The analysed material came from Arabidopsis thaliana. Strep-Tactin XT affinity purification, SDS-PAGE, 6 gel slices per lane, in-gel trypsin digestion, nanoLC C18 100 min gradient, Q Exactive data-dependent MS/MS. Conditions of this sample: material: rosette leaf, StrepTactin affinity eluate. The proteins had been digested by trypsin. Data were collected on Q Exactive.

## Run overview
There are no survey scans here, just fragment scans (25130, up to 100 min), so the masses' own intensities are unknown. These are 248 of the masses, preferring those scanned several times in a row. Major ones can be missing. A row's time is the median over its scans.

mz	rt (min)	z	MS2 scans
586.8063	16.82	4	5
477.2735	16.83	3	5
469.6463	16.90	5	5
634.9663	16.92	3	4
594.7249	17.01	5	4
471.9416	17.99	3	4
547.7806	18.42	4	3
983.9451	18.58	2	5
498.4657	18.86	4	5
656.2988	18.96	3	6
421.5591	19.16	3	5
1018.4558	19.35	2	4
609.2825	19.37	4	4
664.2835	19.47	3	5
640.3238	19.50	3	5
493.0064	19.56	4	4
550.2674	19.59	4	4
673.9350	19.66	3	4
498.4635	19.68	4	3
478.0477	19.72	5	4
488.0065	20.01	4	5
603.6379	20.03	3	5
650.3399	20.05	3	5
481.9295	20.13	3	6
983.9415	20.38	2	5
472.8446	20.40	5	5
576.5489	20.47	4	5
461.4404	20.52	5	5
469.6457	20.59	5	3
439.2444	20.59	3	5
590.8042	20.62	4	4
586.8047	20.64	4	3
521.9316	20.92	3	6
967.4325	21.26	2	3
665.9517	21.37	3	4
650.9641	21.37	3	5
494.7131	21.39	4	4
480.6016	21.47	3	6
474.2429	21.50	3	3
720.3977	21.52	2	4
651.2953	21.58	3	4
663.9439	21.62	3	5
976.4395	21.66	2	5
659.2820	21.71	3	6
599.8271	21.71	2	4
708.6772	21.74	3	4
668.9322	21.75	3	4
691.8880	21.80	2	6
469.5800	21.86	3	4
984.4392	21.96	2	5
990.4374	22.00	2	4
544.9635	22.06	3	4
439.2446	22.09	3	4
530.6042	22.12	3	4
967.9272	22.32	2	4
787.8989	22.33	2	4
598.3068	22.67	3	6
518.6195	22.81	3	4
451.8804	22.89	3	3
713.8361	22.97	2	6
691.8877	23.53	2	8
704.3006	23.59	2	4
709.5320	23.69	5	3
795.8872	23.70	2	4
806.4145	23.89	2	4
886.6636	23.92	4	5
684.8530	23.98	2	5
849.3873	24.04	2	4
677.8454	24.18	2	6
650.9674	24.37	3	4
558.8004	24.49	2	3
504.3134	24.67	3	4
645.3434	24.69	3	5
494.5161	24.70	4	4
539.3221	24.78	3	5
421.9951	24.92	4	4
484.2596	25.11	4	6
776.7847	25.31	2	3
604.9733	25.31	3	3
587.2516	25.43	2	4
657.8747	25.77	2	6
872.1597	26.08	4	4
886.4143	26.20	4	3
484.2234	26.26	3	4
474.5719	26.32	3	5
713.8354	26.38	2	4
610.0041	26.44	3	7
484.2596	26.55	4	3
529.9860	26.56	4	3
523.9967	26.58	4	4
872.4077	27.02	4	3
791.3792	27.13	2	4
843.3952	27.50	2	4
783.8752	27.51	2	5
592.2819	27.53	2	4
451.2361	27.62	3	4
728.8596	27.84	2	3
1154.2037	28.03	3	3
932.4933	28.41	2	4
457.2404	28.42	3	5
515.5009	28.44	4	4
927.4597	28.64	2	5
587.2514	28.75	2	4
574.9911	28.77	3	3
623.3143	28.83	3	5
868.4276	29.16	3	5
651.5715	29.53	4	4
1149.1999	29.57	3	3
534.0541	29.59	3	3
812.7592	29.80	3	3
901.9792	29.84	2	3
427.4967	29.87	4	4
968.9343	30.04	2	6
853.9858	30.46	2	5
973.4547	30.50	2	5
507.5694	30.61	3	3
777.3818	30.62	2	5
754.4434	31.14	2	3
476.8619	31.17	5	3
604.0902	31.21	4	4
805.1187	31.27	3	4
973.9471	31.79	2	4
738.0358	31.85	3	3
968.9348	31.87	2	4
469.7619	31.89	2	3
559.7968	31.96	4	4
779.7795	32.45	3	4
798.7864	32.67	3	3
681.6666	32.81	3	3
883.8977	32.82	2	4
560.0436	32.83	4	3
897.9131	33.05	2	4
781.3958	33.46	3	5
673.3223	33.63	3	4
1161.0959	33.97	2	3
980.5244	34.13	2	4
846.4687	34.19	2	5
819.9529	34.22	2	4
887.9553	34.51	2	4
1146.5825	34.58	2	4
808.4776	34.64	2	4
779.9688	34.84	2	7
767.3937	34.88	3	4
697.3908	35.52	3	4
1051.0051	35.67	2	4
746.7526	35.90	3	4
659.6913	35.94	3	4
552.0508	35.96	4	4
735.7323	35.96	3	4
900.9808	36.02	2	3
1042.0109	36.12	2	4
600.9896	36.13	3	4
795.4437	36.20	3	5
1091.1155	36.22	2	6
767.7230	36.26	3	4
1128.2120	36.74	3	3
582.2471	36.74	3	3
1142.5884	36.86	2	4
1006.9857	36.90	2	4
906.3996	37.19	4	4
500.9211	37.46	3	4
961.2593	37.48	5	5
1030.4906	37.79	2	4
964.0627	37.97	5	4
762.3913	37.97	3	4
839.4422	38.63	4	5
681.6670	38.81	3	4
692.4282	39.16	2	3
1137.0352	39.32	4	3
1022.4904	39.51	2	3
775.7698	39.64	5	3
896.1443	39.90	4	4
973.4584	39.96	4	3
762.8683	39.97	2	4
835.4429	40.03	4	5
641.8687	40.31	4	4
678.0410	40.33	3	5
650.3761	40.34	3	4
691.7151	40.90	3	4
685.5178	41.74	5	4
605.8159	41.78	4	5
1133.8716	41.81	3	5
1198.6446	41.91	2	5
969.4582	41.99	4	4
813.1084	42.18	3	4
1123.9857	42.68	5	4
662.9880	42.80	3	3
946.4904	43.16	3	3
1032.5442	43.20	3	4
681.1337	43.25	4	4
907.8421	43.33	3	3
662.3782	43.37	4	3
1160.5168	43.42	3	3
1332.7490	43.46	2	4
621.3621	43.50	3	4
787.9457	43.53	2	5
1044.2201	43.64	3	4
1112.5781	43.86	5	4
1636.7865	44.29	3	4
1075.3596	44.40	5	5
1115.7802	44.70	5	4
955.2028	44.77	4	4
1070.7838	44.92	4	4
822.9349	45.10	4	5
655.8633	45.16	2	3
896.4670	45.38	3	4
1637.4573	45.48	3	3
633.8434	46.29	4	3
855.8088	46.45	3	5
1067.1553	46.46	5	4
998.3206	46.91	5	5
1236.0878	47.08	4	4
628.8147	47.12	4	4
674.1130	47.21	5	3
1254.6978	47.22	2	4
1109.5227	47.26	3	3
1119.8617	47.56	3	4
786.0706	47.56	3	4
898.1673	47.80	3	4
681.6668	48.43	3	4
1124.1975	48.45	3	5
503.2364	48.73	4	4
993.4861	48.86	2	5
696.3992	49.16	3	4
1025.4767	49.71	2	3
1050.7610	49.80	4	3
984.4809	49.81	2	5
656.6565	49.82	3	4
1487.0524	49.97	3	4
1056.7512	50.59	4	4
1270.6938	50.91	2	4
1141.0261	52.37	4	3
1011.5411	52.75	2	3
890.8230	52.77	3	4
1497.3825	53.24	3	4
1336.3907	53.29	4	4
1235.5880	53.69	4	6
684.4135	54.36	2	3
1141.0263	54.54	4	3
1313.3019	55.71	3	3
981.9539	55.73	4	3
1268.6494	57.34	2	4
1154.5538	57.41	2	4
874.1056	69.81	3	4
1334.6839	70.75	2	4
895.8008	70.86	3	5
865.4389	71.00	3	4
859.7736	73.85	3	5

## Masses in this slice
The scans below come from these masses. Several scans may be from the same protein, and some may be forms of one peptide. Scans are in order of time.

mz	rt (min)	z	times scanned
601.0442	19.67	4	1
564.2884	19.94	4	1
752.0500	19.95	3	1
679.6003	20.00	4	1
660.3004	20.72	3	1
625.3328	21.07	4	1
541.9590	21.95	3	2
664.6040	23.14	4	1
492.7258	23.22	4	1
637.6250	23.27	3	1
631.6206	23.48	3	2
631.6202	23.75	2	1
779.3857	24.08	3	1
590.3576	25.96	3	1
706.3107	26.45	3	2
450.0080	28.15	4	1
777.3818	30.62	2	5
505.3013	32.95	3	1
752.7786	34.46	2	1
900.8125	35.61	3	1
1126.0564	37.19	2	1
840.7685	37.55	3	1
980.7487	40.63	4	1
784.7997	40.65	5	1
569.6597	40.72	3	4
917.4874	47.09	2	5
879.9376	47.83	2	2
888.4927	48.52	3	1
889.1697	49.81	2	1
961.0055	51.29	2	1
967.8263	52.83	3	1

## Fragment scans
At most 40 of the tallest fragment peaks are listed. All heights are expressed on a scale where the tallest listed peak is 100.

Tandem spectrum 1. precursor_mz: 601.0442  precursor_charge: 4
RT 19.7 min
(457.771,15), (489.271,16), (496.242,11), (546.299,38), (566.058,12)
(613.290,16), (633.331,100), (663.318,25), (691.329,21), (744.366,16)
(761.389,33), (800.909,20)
Fragment matches: 546.30 y5 | 613.29 b12++ | 633.33 y6 | 691.33 b14++ | 744.37 y7-NH3 | 761.39 y7
Peptide: LHGSADTATHSFVGGTTQSGSNLR
Confidence in the match: good
Protein: AUGMIN subunit 5 (AUG5, Q9FMB4)

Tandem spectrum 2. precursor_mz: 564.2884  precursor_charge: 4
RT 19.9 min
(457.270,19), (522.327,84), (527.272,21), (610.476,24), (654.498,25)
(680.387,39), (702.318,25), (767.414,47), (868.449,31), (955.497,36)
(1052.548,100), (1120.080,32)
Fragment matches: 680.39 y6 | 767.41 y7 | 955.50 y9 | 1052.55 y10
Peptide: SQVSVAADKNMAPSTSGTPIHR
Confidence in the match: tentative
Protein: Pantothenate kinase 2 (PANK2, Q8L5Y9), if the peptide is right

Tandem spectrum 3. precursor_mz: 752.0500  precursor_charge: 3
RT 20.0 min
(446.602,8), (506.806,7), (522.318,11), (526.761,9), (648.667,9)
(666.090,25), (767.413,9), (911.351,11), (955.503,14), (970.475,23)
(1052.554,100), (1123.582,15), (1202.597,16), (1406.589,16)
Fragment matches: 522.32 y4 | 767.41 y7 | 955.50 y9 | 970.48 y19++ | 1052.55 y10 | 1123.58 y11 | 1202.60 b12
Peptide: SQVSVAADKNMAPSTSGTPIHR
Confidence in the match: good
Protein: Pantothenate kinase 2 (PANK2, Q8L5Y9)

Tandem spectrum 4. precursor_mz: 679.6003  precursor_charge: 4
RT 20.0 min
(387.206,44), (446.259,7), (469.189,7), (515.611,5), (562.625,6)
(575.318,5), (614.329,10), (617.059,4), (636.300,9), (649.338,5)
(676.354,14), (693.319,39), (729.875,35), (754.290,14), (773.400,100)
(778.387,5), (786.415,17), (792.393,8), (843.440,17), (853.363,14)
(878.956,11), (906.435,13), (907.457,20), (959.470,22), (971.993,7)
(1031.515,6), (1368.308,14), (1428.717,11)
Fragment matches: 387.21 y7++ | 446.26 y4 | 562.63 b15+++ | 676.35 y6 | 729.88 b13++ | 773.40 y7 | 786.42 b14++ | 792.39 y15-H2O++ | 843.44 b15++ | 878.96 b16++ | 907.46 b17++ | 959.47 y9 | 971.99 b18++
Peptide: GSELKVDKKEDTQLNAGEPTEEGIK
Confidence in the match: good
Protein: Protein EXECUTER 2, chloroplastic (EX2, Q94AT5)

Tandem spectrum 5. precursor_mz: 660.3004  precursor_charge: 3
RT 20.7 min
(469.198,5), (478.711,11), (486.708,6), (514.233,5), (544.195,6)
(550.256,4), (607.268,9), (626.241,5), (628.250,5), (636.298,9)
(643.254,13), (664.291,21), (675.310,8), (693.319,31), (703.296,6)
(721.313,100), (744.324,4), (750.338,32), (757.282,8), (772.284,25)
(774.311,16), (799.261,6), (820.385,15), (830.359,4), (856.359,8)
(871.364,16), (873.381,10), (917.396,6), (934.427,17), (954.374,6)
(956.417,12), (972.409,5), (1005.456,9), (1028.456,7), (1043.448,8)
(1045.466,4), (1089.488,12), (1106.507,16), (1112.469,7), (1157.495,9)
Fragment matches: 636.30 y7 | 643.25 b6 | 675.31 y8-H2O | 693.32 y8 | 750.34 y9 | 772.28 b7 | 871.36 b8 | 972.41 b9 | 1043.45 b10 | 1112.47 b11-H2O
Peptide: M(ox)VGE(-h2o)NNEVTASVGGGSSGNSK
Confidence in the match: speculative
Alternatives: M(ox)VGENNE(-h2o)VTASVGGGSSGNSK (speculative)
Positional isomers that this scan does not fully resolve.
Protein: Chaperone protein ClpC2, chloroplastic (CLPC2, Q9SXJ7), if the peptide is right

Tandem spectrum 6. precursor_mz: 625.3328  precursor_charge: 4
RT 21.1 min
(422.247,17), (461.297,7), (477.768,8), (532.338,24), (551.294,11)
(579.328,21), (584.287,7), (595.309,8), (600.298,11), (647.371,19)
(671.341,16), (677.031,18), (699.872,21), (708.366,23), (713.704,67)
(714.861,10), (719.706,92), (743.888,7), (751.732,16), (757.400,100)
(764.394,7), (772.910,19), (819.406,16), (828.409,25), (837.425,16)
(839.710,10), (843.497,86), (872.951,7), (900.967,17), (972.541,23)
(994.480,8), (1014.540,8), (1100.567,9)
Fragment matches: 422.25 y8++ | 477.77 b8++ | 532.34 y5 | 579.33 y11++ | 647.37 y6 | 671.34 b11++ | 699.87 y13-NH3++ | 708.37 y13++ | 719.71 y19+++ | 757.40 y20+++ | 764.39 y14-NH3++ | 819.41 b14-H2O++ | 828.41 b14++ | 843.50 y8 | 900.97 y16++ | 972.54 y9 | 1014.54 y18++
Peptide: EVIENLKQEEEGKEPVDASVKK
Confidence in the match: firm
Protein: Nucleolar protein 56 (At1g56110, A0A178WNA8)

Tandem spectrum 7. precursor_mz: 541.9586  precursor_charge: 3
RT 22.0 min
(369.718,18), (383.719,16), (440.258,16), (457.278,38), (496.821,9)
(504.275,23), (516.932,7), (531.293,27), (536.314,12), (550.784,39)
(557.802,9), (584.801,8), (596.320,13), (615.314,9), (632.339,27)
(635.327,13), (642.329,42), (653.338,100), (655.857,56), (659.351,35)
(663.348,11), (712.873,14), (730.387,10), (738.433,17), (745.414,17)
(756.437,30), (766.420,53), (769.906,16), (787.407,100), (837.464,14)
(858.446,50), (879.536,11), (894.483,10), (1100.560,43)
Fragment matches: 383.72 b7++ | 531.29 y4 | 596.32 b5 | 635.33 b6-H2O | 642.33 y5-NH3 | 653.34 b6 | 659.35 y5 | 730.39 y6 | 738.43 a7 | 766.42 b7 | 787.41 y7 | 837.46 b8 | 858.45 y8 | 894.48 b9
Peptide: QRPVDGLAGAQQDLR
Confidence in the match: firm
Protein: Protein HIGH CHLOROPHYLL FLUORESCENCE PHENOTYPE 173, chloroplastic (HCF173, Q8W4D6)

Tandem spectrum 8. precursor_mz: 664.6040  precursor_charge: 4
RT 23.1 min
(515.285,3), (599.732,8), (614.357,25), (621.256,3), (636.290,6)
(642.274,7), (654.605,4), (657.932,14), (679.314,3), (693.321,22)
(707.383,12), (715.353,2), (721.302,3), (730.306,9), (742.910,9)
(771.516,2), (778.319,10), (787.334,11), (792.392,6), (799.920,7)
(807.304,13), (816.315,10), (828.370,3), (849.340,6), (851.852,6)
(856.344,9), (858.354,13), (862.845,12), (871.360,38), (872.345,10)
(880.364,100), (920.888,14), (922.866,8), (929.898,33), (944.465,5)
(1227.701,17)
Fragment matches: 614.36 y11++ | 707.38 y13++ | 715.35 b6 | 742.91 y14++ | 771.52 y7 | 799.92 y15++ | 944.47 b8 | 1227.70 y11
Peptide: VDKKEDTQLNAGEPTEEGIKNVIK
Confidence in the match: good
Protein: Protein EXECUTER 2, chloroplastic (EX2, Q94AT5)

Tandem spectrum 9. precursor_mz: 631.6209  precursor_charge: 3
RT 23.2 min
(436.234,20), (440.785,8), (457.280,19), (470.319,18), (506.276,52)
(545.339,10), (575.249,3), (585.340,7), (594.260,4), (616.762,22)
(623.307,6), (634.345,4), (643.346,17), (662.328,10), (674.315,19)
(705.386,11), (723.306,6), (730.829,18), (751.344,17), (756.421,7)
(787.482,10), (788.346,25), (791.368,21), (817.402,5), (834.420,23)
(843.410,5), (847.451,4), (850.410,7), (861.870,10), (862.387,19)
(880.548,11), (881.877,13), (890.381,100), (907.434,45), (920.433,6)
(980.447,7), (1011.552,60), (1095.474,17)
Fragment matches: 616.76 y10++ | 723.31 y6 | 730.83 y12++ | 788.35 y13++ | 861.87 y14++ | 881.88 y15-NH3++ | 890.38 y15++ | 980.45 y8 | 1095.47 y9
Peptide: IGFDLDHDEKD(-h2o)SSYNR
Confidence in the match: tentative
Alternatives: IGFDLDHDEKDS(-h2o)SYNR (speculative); IGFDLDHDEKDSS(-h2o)YNR (speculative); IGFDLDHDE(-h2o)KDSSYNR (speculative)
Positional isomers that this scan does not fully resolve.
Protein: Chaperone protein ClpC2, chloroplastic (CLPC2, Q9SXJ7)

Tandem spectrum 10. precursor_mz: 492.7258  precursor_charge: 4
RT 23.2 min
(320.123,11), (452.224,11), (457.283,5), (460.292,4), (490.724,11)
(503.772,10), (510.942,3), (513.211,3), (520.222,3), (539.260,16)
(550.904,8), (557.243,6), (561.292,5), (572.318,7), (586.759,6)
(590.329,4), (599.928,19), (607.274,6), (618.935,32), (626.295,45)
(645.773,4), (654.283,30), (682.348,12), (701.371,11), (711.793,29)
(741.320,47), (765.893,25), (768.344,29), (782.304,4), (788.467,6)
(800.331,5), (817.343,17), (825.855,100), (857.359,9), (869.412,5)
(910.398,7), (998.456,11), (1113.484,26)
Fragment matches: 320.12 internal-GFD | 452.22 y3 | 490.72 y8-H2O++ | 539.26 y4 | 550.90 y13+++ | 557.24 y9++ | 599.93 y14+++ | 618.94 y15+++ | 626.30 y5 | 645.77 y10-NH3++ | 654.28 y10++ | 711.79 y11++ | 741.32 y6 | 768.34 y12++ | 817.34 y13-NH3++ | 825.86 y13++ | 869.41 y7 | 998.46 y8 | 1113.48 y9
Peptide: IGFDLDH(cam)DEKDSSYNR
Confidence in the match: fair
Alternatives: IGFDLD(cam)HDEKDSSYNR (speculative)
Positional isomers that this scan does not fully resolve.
Protein: Chaperone protein ClpC2, chloroplastic (CLPC2, Q9SXJ7)

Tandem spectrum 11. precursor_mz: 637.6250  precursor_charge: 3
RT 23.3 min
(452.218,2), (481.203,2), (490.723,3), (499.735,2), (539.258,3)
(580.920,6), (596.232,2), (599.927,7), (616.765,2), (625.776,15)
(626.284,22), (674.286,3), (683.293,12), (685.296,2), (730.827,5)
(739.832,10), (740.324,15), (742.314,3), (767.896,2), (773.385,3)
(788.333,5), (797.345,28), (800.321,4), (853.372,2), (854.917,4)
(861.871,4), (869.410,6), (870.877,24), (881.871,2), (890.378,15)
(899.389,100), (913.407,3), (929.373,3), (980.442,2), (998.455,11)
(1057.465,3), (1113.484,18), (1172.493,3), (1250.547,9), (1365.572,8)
Fragment matches: 481.20 internal-DLDH | 490.72 y8-H2O++ | 499.74 y8++ | 539.26 y4 | 580.92 y14+++ | 599.93 y15+++ | 616.77 y10-H2O++ | 625.78 y10++ | 626.28 y5 | 674.29 y11-H2O++ | 683.29 y11++ | 730.83 y12-H2O++ | 739.83 y12++ | 788.33 y13-H2O++ | 797.35 y13++ | 861.87 y14-H2O++ | 869.41 y7 | 870.88 y14++ | 890.38 y15-H2O++ | 899.39 y15++ | 913.41 b8 | 980.44 y8-H2O | 998.46 y8 | 1113.48 y9 | 1250.55 y10 | 1365.57 y11
Peptide: IGFDLDHDEKDSSYNR
Confidence in the match: firm
Protein: Chaperone protein ClpC2, chloroplastic (CLPC2, Q9SXJ7)

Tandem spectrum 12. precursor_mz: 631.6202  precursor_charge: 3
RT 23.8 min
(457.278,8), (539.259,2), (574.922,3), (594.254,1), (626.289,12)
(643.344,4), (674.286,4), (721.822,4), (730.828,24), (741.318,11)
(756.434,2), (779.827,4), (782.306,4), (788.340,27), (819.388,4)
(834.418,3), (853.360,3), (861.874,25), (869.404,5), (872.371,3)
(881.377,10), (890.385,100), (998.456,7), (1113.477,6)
Compared with scan 11, this peptide measures about 18.01 Da lighter. The peaks in common include scan 11's y4, y5, y8 and y9. Moved by the same mass, divided by the ion's charge: scan 11's y11++ to 674.29, y12++ to 730.83, y13++ to 788.34, y14++ to 861.87, y14+++ to 574.92.
Fragment matches: 539.26 y4 | 574.92 y14+++ | 626.29 y5 | 674.29 y11++ | 721.82 y12-H2O++ | 730.83 y12++ | 741.32 y6 | 779.83 y13-NH3++ | 788.34 y13++ | 853.36 y14-NH3++ | 861.87 y14++ | 881.38 y15-H2O++ | 890.39 y15++ | 998.46 y8 | 1113.48 y9
Peptide: IGFDLD(-h2o)HDEKDSSYNR
Confidence in the match: fair
Alternatives: IGFDLDHD(-h2o)EKDSSYNR (speculative)
Positional isomers that this scan does not fully resolve.
Protein: Chaperone protein ClpC2, chloroplastic (CLPC2, Q9SXJ7)

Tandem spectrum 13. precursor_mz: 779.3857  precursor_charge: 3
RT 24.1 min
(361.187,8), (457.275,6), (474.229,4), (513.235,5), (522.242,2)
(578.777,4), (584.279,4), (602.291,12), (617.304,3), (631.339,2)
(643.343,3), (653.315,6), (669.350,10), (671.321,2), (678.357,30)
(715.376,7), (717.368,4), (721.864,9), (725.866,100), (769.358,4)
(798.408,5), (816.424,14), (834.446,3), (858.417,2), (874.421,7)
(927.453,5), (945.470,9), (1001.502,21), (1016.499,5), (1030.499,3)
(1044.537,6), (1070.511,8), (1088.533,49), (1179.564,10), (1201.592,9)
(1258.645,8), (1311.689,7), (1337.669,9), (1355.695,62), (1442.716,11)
Fragment matches: 513.24 b9-H2O++ | 522.24 b9++ | 578.78 b10++ | 631.34 y5 | 769.36 b7-NH3 | 874.42 y7 | 927.45 y8-H2O | 945.47 y8 | 1016.50 y9 | 1030.50 b18++ | 1179.56 y10
Peptide: QNQKDTAEQIYAANENLQEK at M+1
Confidence in the match: good
Protein: Acetyl-coenzyme A carboxylase carboxyl transferase subunit alpha, chloroplastic (CAC3, Q9LD43)

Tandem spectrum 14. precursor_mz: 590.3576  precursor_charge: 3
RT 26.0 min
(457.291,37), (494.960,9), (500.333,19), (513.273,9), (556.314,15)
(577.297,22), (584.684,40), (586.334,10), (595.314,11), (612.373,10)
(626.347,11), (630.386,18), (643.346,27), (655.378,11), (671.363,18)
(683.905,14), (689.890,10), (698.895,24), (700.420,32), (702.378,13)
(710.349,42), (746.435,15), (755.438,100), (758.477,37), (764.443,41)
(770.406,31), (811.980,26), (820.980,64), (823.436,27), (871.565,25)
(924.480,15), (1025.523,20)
Fragment matches: 500.33 y8++ | 556.31 b5 | 584.68 precursor-NH3+++ | 612.37 y5-H2O | 626.35 b11-NH3++ | 630.39 y5 | 655.38 b6 | 689.89 b12-H2O++ | 698.90 b12++ | 700.42 y12++ | 746.44 b13-H2O++ | 755.44 b13++ | 758.48 y6 | 764.44 y13++ | 770.41 b7 | 811.98 b14++ | 820.98 y14++ | 871.57 y7
Peptide: KLQGEVDKLKEQILK
Confidence in the match: firm
Protein: Acetyl-coenzyme A carboxylase carboxyl transferase subunit alpha, chloroplastic (CAC3, Q9LD43)

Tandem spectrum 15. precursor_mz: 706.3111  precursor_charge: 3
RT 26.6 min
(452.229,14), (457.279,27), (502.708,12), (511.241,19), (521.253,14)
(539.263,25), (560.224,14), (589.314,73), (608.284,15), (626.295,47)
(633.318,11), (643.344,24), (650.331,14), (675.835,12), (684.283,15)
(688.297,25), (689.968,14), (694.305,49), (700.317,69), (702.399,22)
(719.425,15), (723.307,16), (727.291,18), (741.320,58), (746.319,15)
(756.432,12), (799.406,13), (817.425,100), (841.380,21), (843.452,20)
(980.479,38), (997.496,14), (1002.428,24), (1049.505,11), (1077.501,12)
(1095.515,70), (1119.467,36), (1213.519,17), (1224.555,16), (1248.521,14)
Fragment matches: none made
Peptide: no reliable match

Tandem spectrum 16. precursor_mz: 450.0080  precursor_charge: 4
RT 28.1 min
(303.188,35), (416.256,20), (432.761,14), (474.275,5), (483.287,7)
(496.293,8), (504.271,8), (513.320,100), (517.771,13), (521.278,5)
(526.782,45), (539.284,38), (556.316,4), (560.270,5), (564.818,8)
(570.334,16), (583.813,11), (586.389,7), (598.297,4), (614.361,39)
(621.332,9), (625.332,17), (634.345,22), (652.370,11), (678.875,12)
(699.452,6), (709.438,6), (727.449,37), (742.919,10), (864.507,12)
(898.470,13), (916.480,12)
Fragment matches: 416.26 y3 | 432.76 y7++ | 474.28 y8-H2O++ | 483.29 y8++ | 496.29 y4-NH3 | 513.32 y4 | 526.78 b9-H2O++ | 539.28 b5-NH3 | 556.32 b5 | 564.82 y9++ | 583.81 b10-NH3++ | 614.36 y5 | 634.35 b11-NH3++ | 652.37 b6-NH3 | 678.88 y11++ | 709.44 y6-H2O | 727.45 y6 | 742.92 y12++ | 864.51 y7 | 916.48 b8-NH3
Peptide: QALKDLYTHLTPIQR
Confidence in the match: firm
Protein: Acetyl-coenzyme A carboxylase carboxyl transferase subunit alpha, chloroplastic (CAC3, Q9LD43)

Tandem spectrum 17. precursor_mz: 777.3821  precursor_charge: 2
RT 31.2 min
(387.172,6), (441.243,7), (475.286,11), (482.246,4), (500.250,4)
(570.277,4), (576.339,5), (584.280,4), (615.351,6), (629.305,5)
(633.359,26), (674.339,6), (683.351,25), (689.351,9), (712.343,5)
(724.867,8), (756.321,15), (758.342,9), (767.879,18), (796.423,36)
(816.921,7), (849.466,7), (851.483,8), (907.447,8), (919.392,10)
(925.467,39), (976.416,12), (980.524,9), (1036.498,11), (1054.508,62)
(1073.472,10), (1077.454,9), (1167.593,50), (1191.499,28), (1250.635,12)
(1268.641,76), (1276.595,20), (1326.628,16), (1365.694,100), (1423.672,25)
Fragment matches: 482.25 b5-H2O | 500.25 b5 | 629.31 b6 | 758.34 b7 | 796.42 y6 | 907.45 y7-H2O | 925.47 y7 | 1036.50 y8-H2O | 1054.51 y8
Peptide: AGQRSEESKGWYR
Confidence in the match: speculative
Protein: Structural maintenance of chromosomes protein (DL4655C, F4JNF8), if the peptide is right

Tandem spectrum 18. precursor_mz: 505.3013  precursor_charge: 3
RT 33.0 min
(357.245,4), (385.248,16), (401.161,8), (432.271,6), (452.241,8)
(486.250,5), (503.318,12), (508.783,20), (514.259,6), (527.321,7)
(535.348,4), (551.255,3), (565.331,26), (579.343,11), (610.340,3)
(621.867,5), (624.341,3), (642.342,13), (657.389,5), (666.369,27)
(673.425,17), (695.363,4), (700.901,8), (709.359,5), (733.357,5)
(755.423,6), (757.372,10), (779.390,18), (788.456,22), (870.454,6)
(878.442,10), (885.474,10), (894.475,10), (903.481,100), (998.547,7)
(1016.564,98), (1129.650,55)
Fragment matches: 385.25 b4 | 452.24 y8++ | 503.32 y4 | 508.78 y9++ | 565.33 y10++ | 621.87 y11++ | 657.39 y12++ | 673.43 y6 | 700.90 y13++ | 788.46 y7 | 885.47 y8-H2O | 903.48 y8 | 998.55 y9-H2O | 1016.56 y9 | 1129.65 y10
Peptide: ISALLIDDGLKLDK
Confidence in the match: firm
Protein: hypothetical protein (AT9943_LOCUS13494, A0A7G2EWY9)

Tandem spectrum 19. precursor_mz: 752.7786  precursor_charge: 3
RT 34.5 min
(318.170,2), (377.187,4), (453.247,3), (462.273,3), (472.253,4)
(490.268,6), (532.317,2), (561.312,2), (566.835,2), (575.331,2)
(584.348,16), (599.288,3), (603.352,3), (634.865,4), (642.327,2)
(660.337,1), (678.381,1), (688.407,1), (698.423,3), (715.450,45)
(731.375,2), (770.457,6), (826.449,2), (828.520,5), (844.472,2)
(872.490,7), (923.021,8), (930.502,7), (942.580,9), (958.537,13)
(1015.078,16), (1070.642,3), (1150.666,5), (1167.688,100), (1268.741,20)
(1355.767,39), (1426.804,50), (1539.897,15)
Fragment matches: 453.25 internal-PQNI | 575.33 y10-H2O++ | 584.35 y10++ | 634.87 y11++ | 678.38 y12++ | 698.42 b7-H2O | 715.45 y6 | 770.46 y14++ | 828.52 y7 | 872.49 y16++ | 923.02 y17++ | 942.58 y8 | 958.54 y18++ | 1015.08 y19++ | 1070.64 y9 | 1150.67 y10-NH3 | 1167.69 y10 | 1268.74 y11 | 1355.77 y12 | 1426.80 y13 | 1539.90 y14
Peptide: IIIATGFIASTPQNIPTTLKR at M+1
Confidence in the match: firm
Protein: Bifunctional aspartokinase/homoserine dehydrogenase 1, chloroplastic (AKHSDH1, Q9SA18) (or a close relative)

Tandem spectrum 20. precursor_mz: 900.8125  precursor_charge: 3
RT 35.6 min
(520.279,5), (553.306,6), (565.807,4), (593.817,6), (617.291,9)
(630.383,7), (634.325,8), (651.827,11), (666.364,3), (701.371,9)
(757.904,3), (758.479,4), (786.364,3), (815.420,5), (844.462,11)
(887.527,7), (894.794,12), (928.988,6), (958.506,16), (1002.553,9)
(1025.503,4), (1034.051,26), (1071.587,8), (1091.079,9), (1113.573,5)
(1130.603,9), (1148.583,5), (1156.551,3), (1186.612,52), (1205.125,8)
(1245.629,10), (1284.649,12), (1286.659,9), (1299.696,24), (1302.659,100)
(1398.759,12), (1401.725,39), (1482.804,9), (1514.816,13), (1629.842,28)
Fragment matches: 520.28 b4 | 565.81 y10++ | 593.82 b10++ | 617.29 b5-NH3 | 630.38 y6 | 634.33 b5 | 651.83 y12++ | 701.37 y13++ | 757.90 y14++ | 758.48 y7 | 815.42 y15++ | 844.46 b7 | 887.53 y8 | 894.79 precursor-H2O+++ | 928.99 y17++ | 958.51 b8 | 1002.55 y9 | 1034.05 y19++ | 1071.59 b9 | 1091.08 y20++ | 1113.57 y10-NH3 | 1130.60 y10 | 1148.58 y21++ | 1186.61 b10 | 1205.13 y22++ | 1245.63 y11 | 1284.65 y12-H2O | 1286.66 y23++ | 1299.70 b11 | 1302.66 y12 | 1398.76 b12 | 1401.73 y13 | 1514.82 y14 | 1629.84 y15
Peptide: KYLDNPLNIDLVGDQDEKLAEGIK
Confidence in the match: firm
Protein: DEAD-box ATP-dependent RNA helicase 3, chloroplastic (RH3, Q8L7S8)

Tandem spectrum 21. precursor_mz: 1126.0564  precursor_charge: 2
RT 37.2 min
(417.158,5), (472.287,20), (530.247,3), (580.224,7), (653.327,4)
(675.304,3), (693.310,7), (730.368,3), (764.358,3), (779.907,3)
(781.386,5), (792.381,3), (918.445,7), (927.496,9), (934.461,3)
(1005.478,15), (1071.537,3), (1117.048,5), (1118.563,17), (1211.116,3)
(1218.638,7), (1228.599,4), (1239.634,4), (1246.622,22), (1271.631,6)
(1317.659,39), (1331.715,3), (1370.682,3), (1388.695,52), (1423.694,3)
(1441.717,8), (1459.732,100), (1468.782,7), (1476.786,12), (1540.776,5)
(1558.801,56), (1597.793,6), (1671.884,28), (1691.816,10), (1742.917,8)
Fragment matches: 580.22 b5 | 653.33 y5 | 675.30 b6-H2O | 693.31 b6 | 730.37 y13++ | 764.36 y6-NH3 | 779.91 y14++ | 781.39 y6 | 792.38 b7 | 918.45 y7 | 934.46 b9 | 1117.05 precursor-H2O++ | 1118.56 y9 | 1218.64 a12 | 1246.62 b12 | 1317.66 y11 | 1370.68 y12-H2O | 1388.70 y12 | 1441.72 y13-H2O | 1459.73 y13 | 1540.78 y14-H2O | 1558.80 y14 | 1671.88 y15 | 1742.92 y16
Peptide: YTDEALVAAAQLSHQYISDR
Confidence in the match: firm
Protein: Chaperone protein ClpC2, chloroplastic (CLPC2, Q9SXJ7)

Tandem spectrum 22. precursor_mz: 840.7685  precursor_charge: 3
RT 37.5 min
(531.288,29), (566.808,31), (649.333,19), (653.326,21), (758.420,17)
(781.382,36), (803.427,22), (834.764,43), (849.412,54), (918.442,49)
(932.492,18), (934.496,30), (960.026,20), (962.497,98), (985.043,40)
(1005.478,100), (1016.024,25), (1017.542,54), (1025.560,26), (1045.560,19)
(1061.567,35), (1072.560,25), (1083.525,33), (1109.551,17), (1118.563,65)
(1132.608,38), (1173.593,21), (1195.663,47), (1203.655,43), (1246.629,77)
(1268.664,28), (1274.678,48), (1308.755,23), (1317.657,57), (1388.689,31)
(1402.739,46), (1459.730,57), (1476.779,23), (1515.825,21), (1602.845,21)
Against scan 21, this peptide measures about 269.19 Da heavier. Recurring here: scan 21's y5, y6, y7, y9, y11, y12 and y13. Shifted by that mass: scan 21's b5 to 849.41 (b7 here), b6 to 962.50 (b8 here), b7 to 1061.57 (b9 here), b9 to 1203.66 (b11 here), b12 to 1515.83 (b14 here).
Fragment matches: 531.29 b9++ | 566.81 b10++ | 649.33 b5 | 653.33 y5 | 758.42 b14++ | 781.38 y6 | 834.76 precursor-H2O+++ | 849.41 b7 | 918.44 y7 | 934.50 b17++ | 962.50 b8 | 1005.48 y8 | 1016.02 b18++ | 1061.57 b9 | 1072.56 b19++ | 1118.56 y9 | 1132.61 b10 | 1173.59 b21++ | 1203.66 b11 | 1246.63 y10 | 1274.68 b12 | 1317.66 y11 | 1388.69 y12 | 1402.74 b13 | 1459.73 y13 | 1515.83 b14 | 1602.85 b15
Peptide: LRYTDEALVAAAQLSHQYISDR
Confidence in the match: firm
Protein: Chaperone protein ClpC2, chloroplastic (CLPC2, Q9SXJ7)

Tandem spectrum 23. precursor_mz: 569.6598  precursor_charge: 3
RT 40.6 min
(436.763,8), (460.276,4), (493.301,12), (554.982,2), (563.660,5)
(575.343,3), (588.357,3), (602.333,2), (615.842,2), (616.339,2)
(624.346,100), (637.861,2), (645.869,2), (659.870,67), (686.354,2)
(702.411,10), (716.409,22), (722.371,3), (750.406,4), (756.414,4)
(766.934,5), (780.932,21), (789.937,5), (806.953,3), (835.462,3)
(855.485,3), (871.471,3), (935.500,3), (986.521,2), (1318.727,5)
Fragment matches: none made
Peptide: unidentified

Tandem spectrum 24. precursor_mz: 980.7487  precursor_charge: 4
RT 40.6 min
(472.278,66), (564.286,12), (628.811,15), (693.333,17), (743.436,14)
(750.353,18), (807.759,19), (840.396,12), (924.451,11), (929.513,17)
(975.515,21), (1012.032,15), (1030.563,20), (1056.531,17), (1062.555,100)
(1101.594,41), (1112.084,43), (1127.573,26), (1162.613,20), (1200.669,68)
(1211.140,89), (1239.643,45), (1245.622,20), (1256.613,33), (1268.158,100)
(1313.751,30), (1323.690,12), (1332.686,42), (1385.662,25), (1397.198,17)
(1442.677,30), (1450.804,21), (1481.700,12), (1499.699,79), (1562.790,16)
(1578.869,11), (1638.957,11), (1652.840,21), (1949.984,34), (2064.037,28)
Fragment matches: 472.28 y4 | 564.29 b11++ | 628.81 b12++ | 693.33 b13++ | 743.44 y7 | 750.35 b15++ | 807.76 y22+++ | 840.40 b17-H2O++ | 929.51 y8 | 1012.03 y18++ | 1030.56 y9 | 1056.53 b10 | 1062.56 y19++ | 1101.59 y10 | 1112.08 y20++ | 1127.57 b11 | 1162.61 y21++ | 1200.67 y11 | 1211.14 y22++ | 1239.64 y23++ | 1245.62 y35+++ | 1256.61 b12 | 1268.16 y24++ | 1313.75 y12 | 1323.69 y25-H2O++ | 1332.69 y25++ | 1385.66 b13 | 1397.20 y26++ | 1442.68 b14 | 1450.80 y13 | 1481.70 b15-H2O | 1499.70 b15 | 1578.87 y14
Peptide: GKEVAKAENEAEEGGPTVTESDIQHIVATWTGIPVEK
Confidence in the match: firm
Protein: Chaperone protein ClpC2, chloroplastic (CLPC2, Q9SXJ7)

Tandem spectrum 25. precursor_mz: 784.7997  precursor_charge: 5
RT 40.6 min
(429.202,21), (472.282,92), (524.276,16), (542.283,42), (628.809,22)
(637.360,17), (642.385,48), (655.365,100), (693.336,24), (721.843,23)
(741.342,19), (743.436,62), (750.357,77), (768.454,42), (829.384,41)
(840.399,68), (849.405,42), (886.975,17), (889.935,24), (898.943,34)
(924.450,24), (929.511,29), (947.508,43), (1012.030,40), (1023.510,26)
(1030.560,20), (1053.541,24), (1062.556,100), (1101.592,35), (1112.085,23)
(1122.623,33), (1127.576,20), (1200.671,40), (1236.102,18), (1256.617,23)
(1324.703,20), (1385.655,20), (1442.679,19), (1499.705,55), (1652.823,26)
The same neutral mass as scan 24, in a different charge state and at about the same time. Shared peaks include scan 24's y7, y8, y9, y10, y11, y18++, y19++ and y20++.
Fragment matches: 472.28 y4 | 628.81 b12++ | 642.39 y6 | 693.34 b13++ | 721.84 b14++ | 741.34 b15-H2O++ | 743.44 y7 | 750.36 b15++ | 840.40 b17-H2O++ | 849.41 b17++ | 889.94 b18-H2O++ | 898.94 b18++ | 929.51 y8 | 947.51 y17++ | 1012.03 y18++ | 1030.56 y9 | 1053.54 y19-H2O++ | 1062.56 y19++ | 1101.59 y10 | 1112.09 y20++ | 1127.58 b11 | 1200.67 y11 | 1256.62 b12 | 1385.66 b13 | 1442.68 b14 | 1499.71 b15
Peptide: GKEVAKAENEAEEGGPTVTESDIQHIVATWTGIPVEK
Confidence in the match: good
Protein: Chaperone protein ClpC2, chloroplastic (CLPC2, Q9SXJ7)

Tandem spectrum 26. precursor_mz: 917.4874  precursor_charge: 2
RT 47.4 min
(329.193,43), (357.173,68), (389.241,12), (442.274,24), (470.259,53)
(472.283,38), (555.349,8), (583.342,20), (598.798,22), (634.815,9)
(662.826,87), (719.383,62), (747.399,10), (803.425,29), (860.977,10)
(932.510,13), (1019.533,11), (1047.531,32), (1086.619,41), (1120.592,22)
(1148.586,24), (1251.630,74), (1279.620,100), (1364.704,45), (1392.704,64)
Fragment matches: none made
Peptide: not identified

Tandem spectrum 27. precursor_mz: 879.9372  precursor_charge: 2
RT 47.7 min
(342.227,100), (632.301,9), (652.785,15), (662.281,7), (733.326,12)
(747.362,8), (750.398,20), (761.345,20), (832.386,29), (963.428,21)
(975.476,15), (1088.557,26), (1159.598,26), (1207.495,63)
Fragment matches: 632.30 b7 | 761.35 b8 | 832.39 b9 | 963.43 b10 | 1207.50 b12
Peptide: VGGFAAEEAMEDPIPIL
Confidence in the match: good
Protein: Chaperone protein ClpC2, chloroplastic (CLPC2, Q9SXJ7)

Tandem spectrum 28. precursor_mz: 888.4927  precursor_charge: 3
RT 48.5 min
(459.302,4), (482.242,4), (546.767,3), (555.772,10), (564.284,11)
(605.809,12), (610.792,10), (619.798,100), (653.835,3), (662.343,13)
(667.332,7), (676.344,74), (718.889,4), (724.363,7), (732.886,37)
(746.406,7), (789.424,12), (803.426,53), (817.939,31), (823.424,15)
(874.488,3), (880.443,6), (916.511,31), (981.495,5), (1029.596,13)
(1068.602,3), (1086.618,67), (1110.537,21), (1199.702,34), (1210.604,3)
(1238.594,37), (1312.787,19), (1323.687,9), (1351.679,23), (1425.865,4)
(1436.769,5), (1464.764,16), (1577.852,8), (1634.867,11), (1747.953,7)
Fragment matches: 564.28 y4
Peptide: EVLAKHLMLRPRQIEVWFQNR
Confidence in the match: speculative

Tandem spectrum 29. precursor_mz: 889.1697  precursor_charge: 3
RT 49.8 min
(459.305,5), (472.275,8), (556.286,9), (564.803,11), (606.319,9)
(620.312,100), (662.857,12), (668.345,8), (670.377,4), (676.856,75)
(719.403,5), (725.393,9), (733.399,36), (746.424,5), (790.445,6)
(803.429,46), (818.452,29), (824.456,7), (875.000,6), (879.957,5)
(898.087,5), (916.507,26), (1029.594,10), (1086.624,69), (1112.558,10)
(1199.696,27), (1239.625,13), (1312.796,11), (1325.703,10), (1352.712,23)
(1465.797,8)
Fragment matches: 556.29 b10++ | 620.31 b11++ | 668.35 b12-NH3++ | 676.86 b12++ | 725.39 b6 | 733.40 b13++ | 803.43 y9 | 818.45 b15++ | 824.46 b7 | 875.00 b16++ | 916.51 y10 | 1029.59 y11 | 1086.62 y12 | 1199.70 y13 | 1239.63 b11 | 1312.80 y14 | 1352.71 b12 | 1465.80 b13
Peptide: RLGHNFVGTEQILLGLIGEGTGIAAK at M+1
Confidence in the match: good
Protein: Chaperone protein ClpC1, chloroplastic (CLPC1, Q9FI56) (or a close relative)

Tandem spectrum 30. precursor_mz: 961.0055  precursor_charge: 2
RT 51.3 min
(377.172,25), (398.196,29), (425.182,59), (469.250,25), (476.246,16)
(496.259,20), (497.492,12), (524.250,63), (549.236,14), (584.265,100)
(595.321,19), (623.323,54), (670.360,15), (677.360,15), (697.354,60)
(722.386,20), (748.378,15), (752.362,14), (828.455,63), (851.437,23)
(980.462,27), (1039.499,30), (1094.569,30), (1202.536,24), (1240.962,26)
Fragment matches: 425.18 b3 | 496.26 a4 | 524.25 b4 | 584.27 internal-PSNVAD | 595.32 a5 | 623.32 b5 | 722.39 b6 | 828.46 y8 | 851.44 b7 | 980.46 b8
Peptide: FYNVVVEELPSNVADLL
Confidence in the match: good
Protein: Eukaryotic initiation factor 4A-2 (TIF4A-2, P41377) (or a close relative)

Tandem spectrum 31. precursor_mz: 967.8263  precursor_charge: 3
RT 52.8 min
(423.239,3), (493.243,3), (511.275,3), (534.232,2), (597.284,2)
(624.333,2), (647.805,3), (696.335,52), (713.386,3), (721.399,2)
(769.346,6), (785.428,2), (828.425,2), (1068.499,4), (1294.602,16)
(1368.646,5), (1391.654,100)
Fragment matches: 624.33 b6-H2O | 647.81 y11++ | 696.34 y12++ | 713.39 b7 | 1068.50 y9 | 1294.60 y11 | 1391.65 y12
Peptide: EQVTALAAQGLSDLLPPEVAEAFW(diox)GEK
Confidence in the match: speculative
Protein: Protein EXECUTER 2, chloroplastic (EX2, Q94AT5), if the peptide is right

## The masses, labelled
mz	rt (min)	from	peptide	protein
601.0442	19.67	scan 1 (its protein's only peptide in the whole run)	LHGSADTATHSFVGGTTQSGSNLR	AUG5 (rests on one peptide)
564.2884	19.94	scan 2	SQVSVAADKNMAPSTSGTPIHR (uncertain)	PANK2, if the peptide is right
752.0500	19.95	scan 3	SQVSVAADKNMAPSTSGTPIHR	PANK2
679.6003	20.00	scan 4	GSELKVDKKEDTQLNAGEPTEEGIK	EX2
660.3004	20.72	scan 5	M(ox)VGE(-h2o)NNEVTASVGGGSSGNSK (only a guess)	CLPC2, if the peptide is right
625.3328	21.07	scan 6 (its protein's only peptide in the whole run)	EVIENLKQEEEGKEPVDASVKK	Nucleolar protein 56 (A0A178WNA8) (rests on one peptide)
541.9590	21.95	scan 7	QRPVDGLAGAQQDLR	HCF173
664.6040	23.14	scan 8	VDKKEDTQLNAGEPTEEGIKNVIK	EX2
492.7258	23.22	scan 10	IGFDLDH(cam)DEKDSSYNR (site uncertain)	CLPC2
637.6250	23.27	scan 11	IGFDLDHDEKDSSYNR	CLPC2
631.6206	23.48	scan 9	IGFDLDHDEKD(-h2o)SSYNR (site uncertain)	CLPC2
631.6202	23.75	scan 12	IGFDLD(-h2o)HDEKDSSYNR (site uncertain)	CLPC2
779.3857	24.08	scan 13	QNQKDTAEQIYAANENLQEK at M+1	CAC3
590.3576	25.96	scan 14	KLQGEVDKLKEQILK	CAC3
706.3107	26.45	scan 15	no label	-
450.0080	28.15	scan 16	QALKDLYTHLTPIQR	CAC3
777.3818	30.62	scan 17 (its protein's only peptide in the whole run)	AGQRSEESKGWYR (only a guess)	Structural maintenance of chromosomes protein (F4JNF8), if the peptide is right (rests on one peptide)
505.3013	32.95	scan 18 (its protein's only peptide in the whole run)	ISALLIDDGLKLDK	hypothetical protein (A0A7G2EWY9) (rests on one peptide)
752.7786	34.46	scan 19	IIIATGFIASTPQNIPTTLKR at M+1	AKHSDH1 (or a close relative)
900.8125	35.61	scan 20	KYLDNPLNIDLVGDQDEKLAEGIK	RH3
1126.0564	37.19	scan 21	YTDEALVAAAQLSHQYISDR	CLPC2
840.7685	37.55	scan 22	LRYTDEALVAAAQLSHQYISDR	CLPC2
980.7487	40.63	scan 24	GKEVAKAENEAEEGGPTVTESDIQHIVATWTGIPVEK	CLPC2
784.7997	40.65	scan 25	GKEVAKAENEAEEGGPTVTESDIQHIVATWTGIPVEK	CLPC2
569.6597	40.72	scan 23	no label	-
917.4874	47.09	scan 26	no label	-
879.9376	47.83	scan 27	VGGFAAEEAMEDPIPIL	CLPC2
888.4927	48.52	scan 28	EVLAKHLMLRPRQIEVWFQNR (only a guess)	-
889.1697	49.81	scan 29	RLGHNFVGTEQILLGLIGEGTGIAAK at M+1	CLPC1 (or a close relative)
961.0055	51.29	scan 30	FYNVVVEELPSNVADLL	TIF4A-2 (or a close relative)
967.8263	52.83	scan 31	EQVTALAAQGLSDLLPPEVAEAFW(diox)GEK (only a guess)	EX2, if the peptide is right

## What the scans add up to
- Scans 4 and 8: 2 peptides of Protein EXECUTER 2, chloroplastic (EX2, Q94AT5). These scans cover residues 273-301 of its 651 residues. Scan 31 may belong here too.
- Scans 9, 10, 11, 12, 21, 22, 24, 25 and 27: 5 peptides of Chaperone protein ClpC2, chloroplastic (CLPC2, Q9SXJ7). These scans cover residues 479-500, 575-611, 793-808 and 936-952 of its 952 residues. Scan 5 may belong here too.
- Scans 13, 14 and 16: 3 peptides of Acetyl-coenzyme A carboxylase carboxyl transferase subunit alpha, chloroplastic (CAC3, Q9LD43). These scans cover residues 138-152, 434-448 and 632-651 of its 769 residues.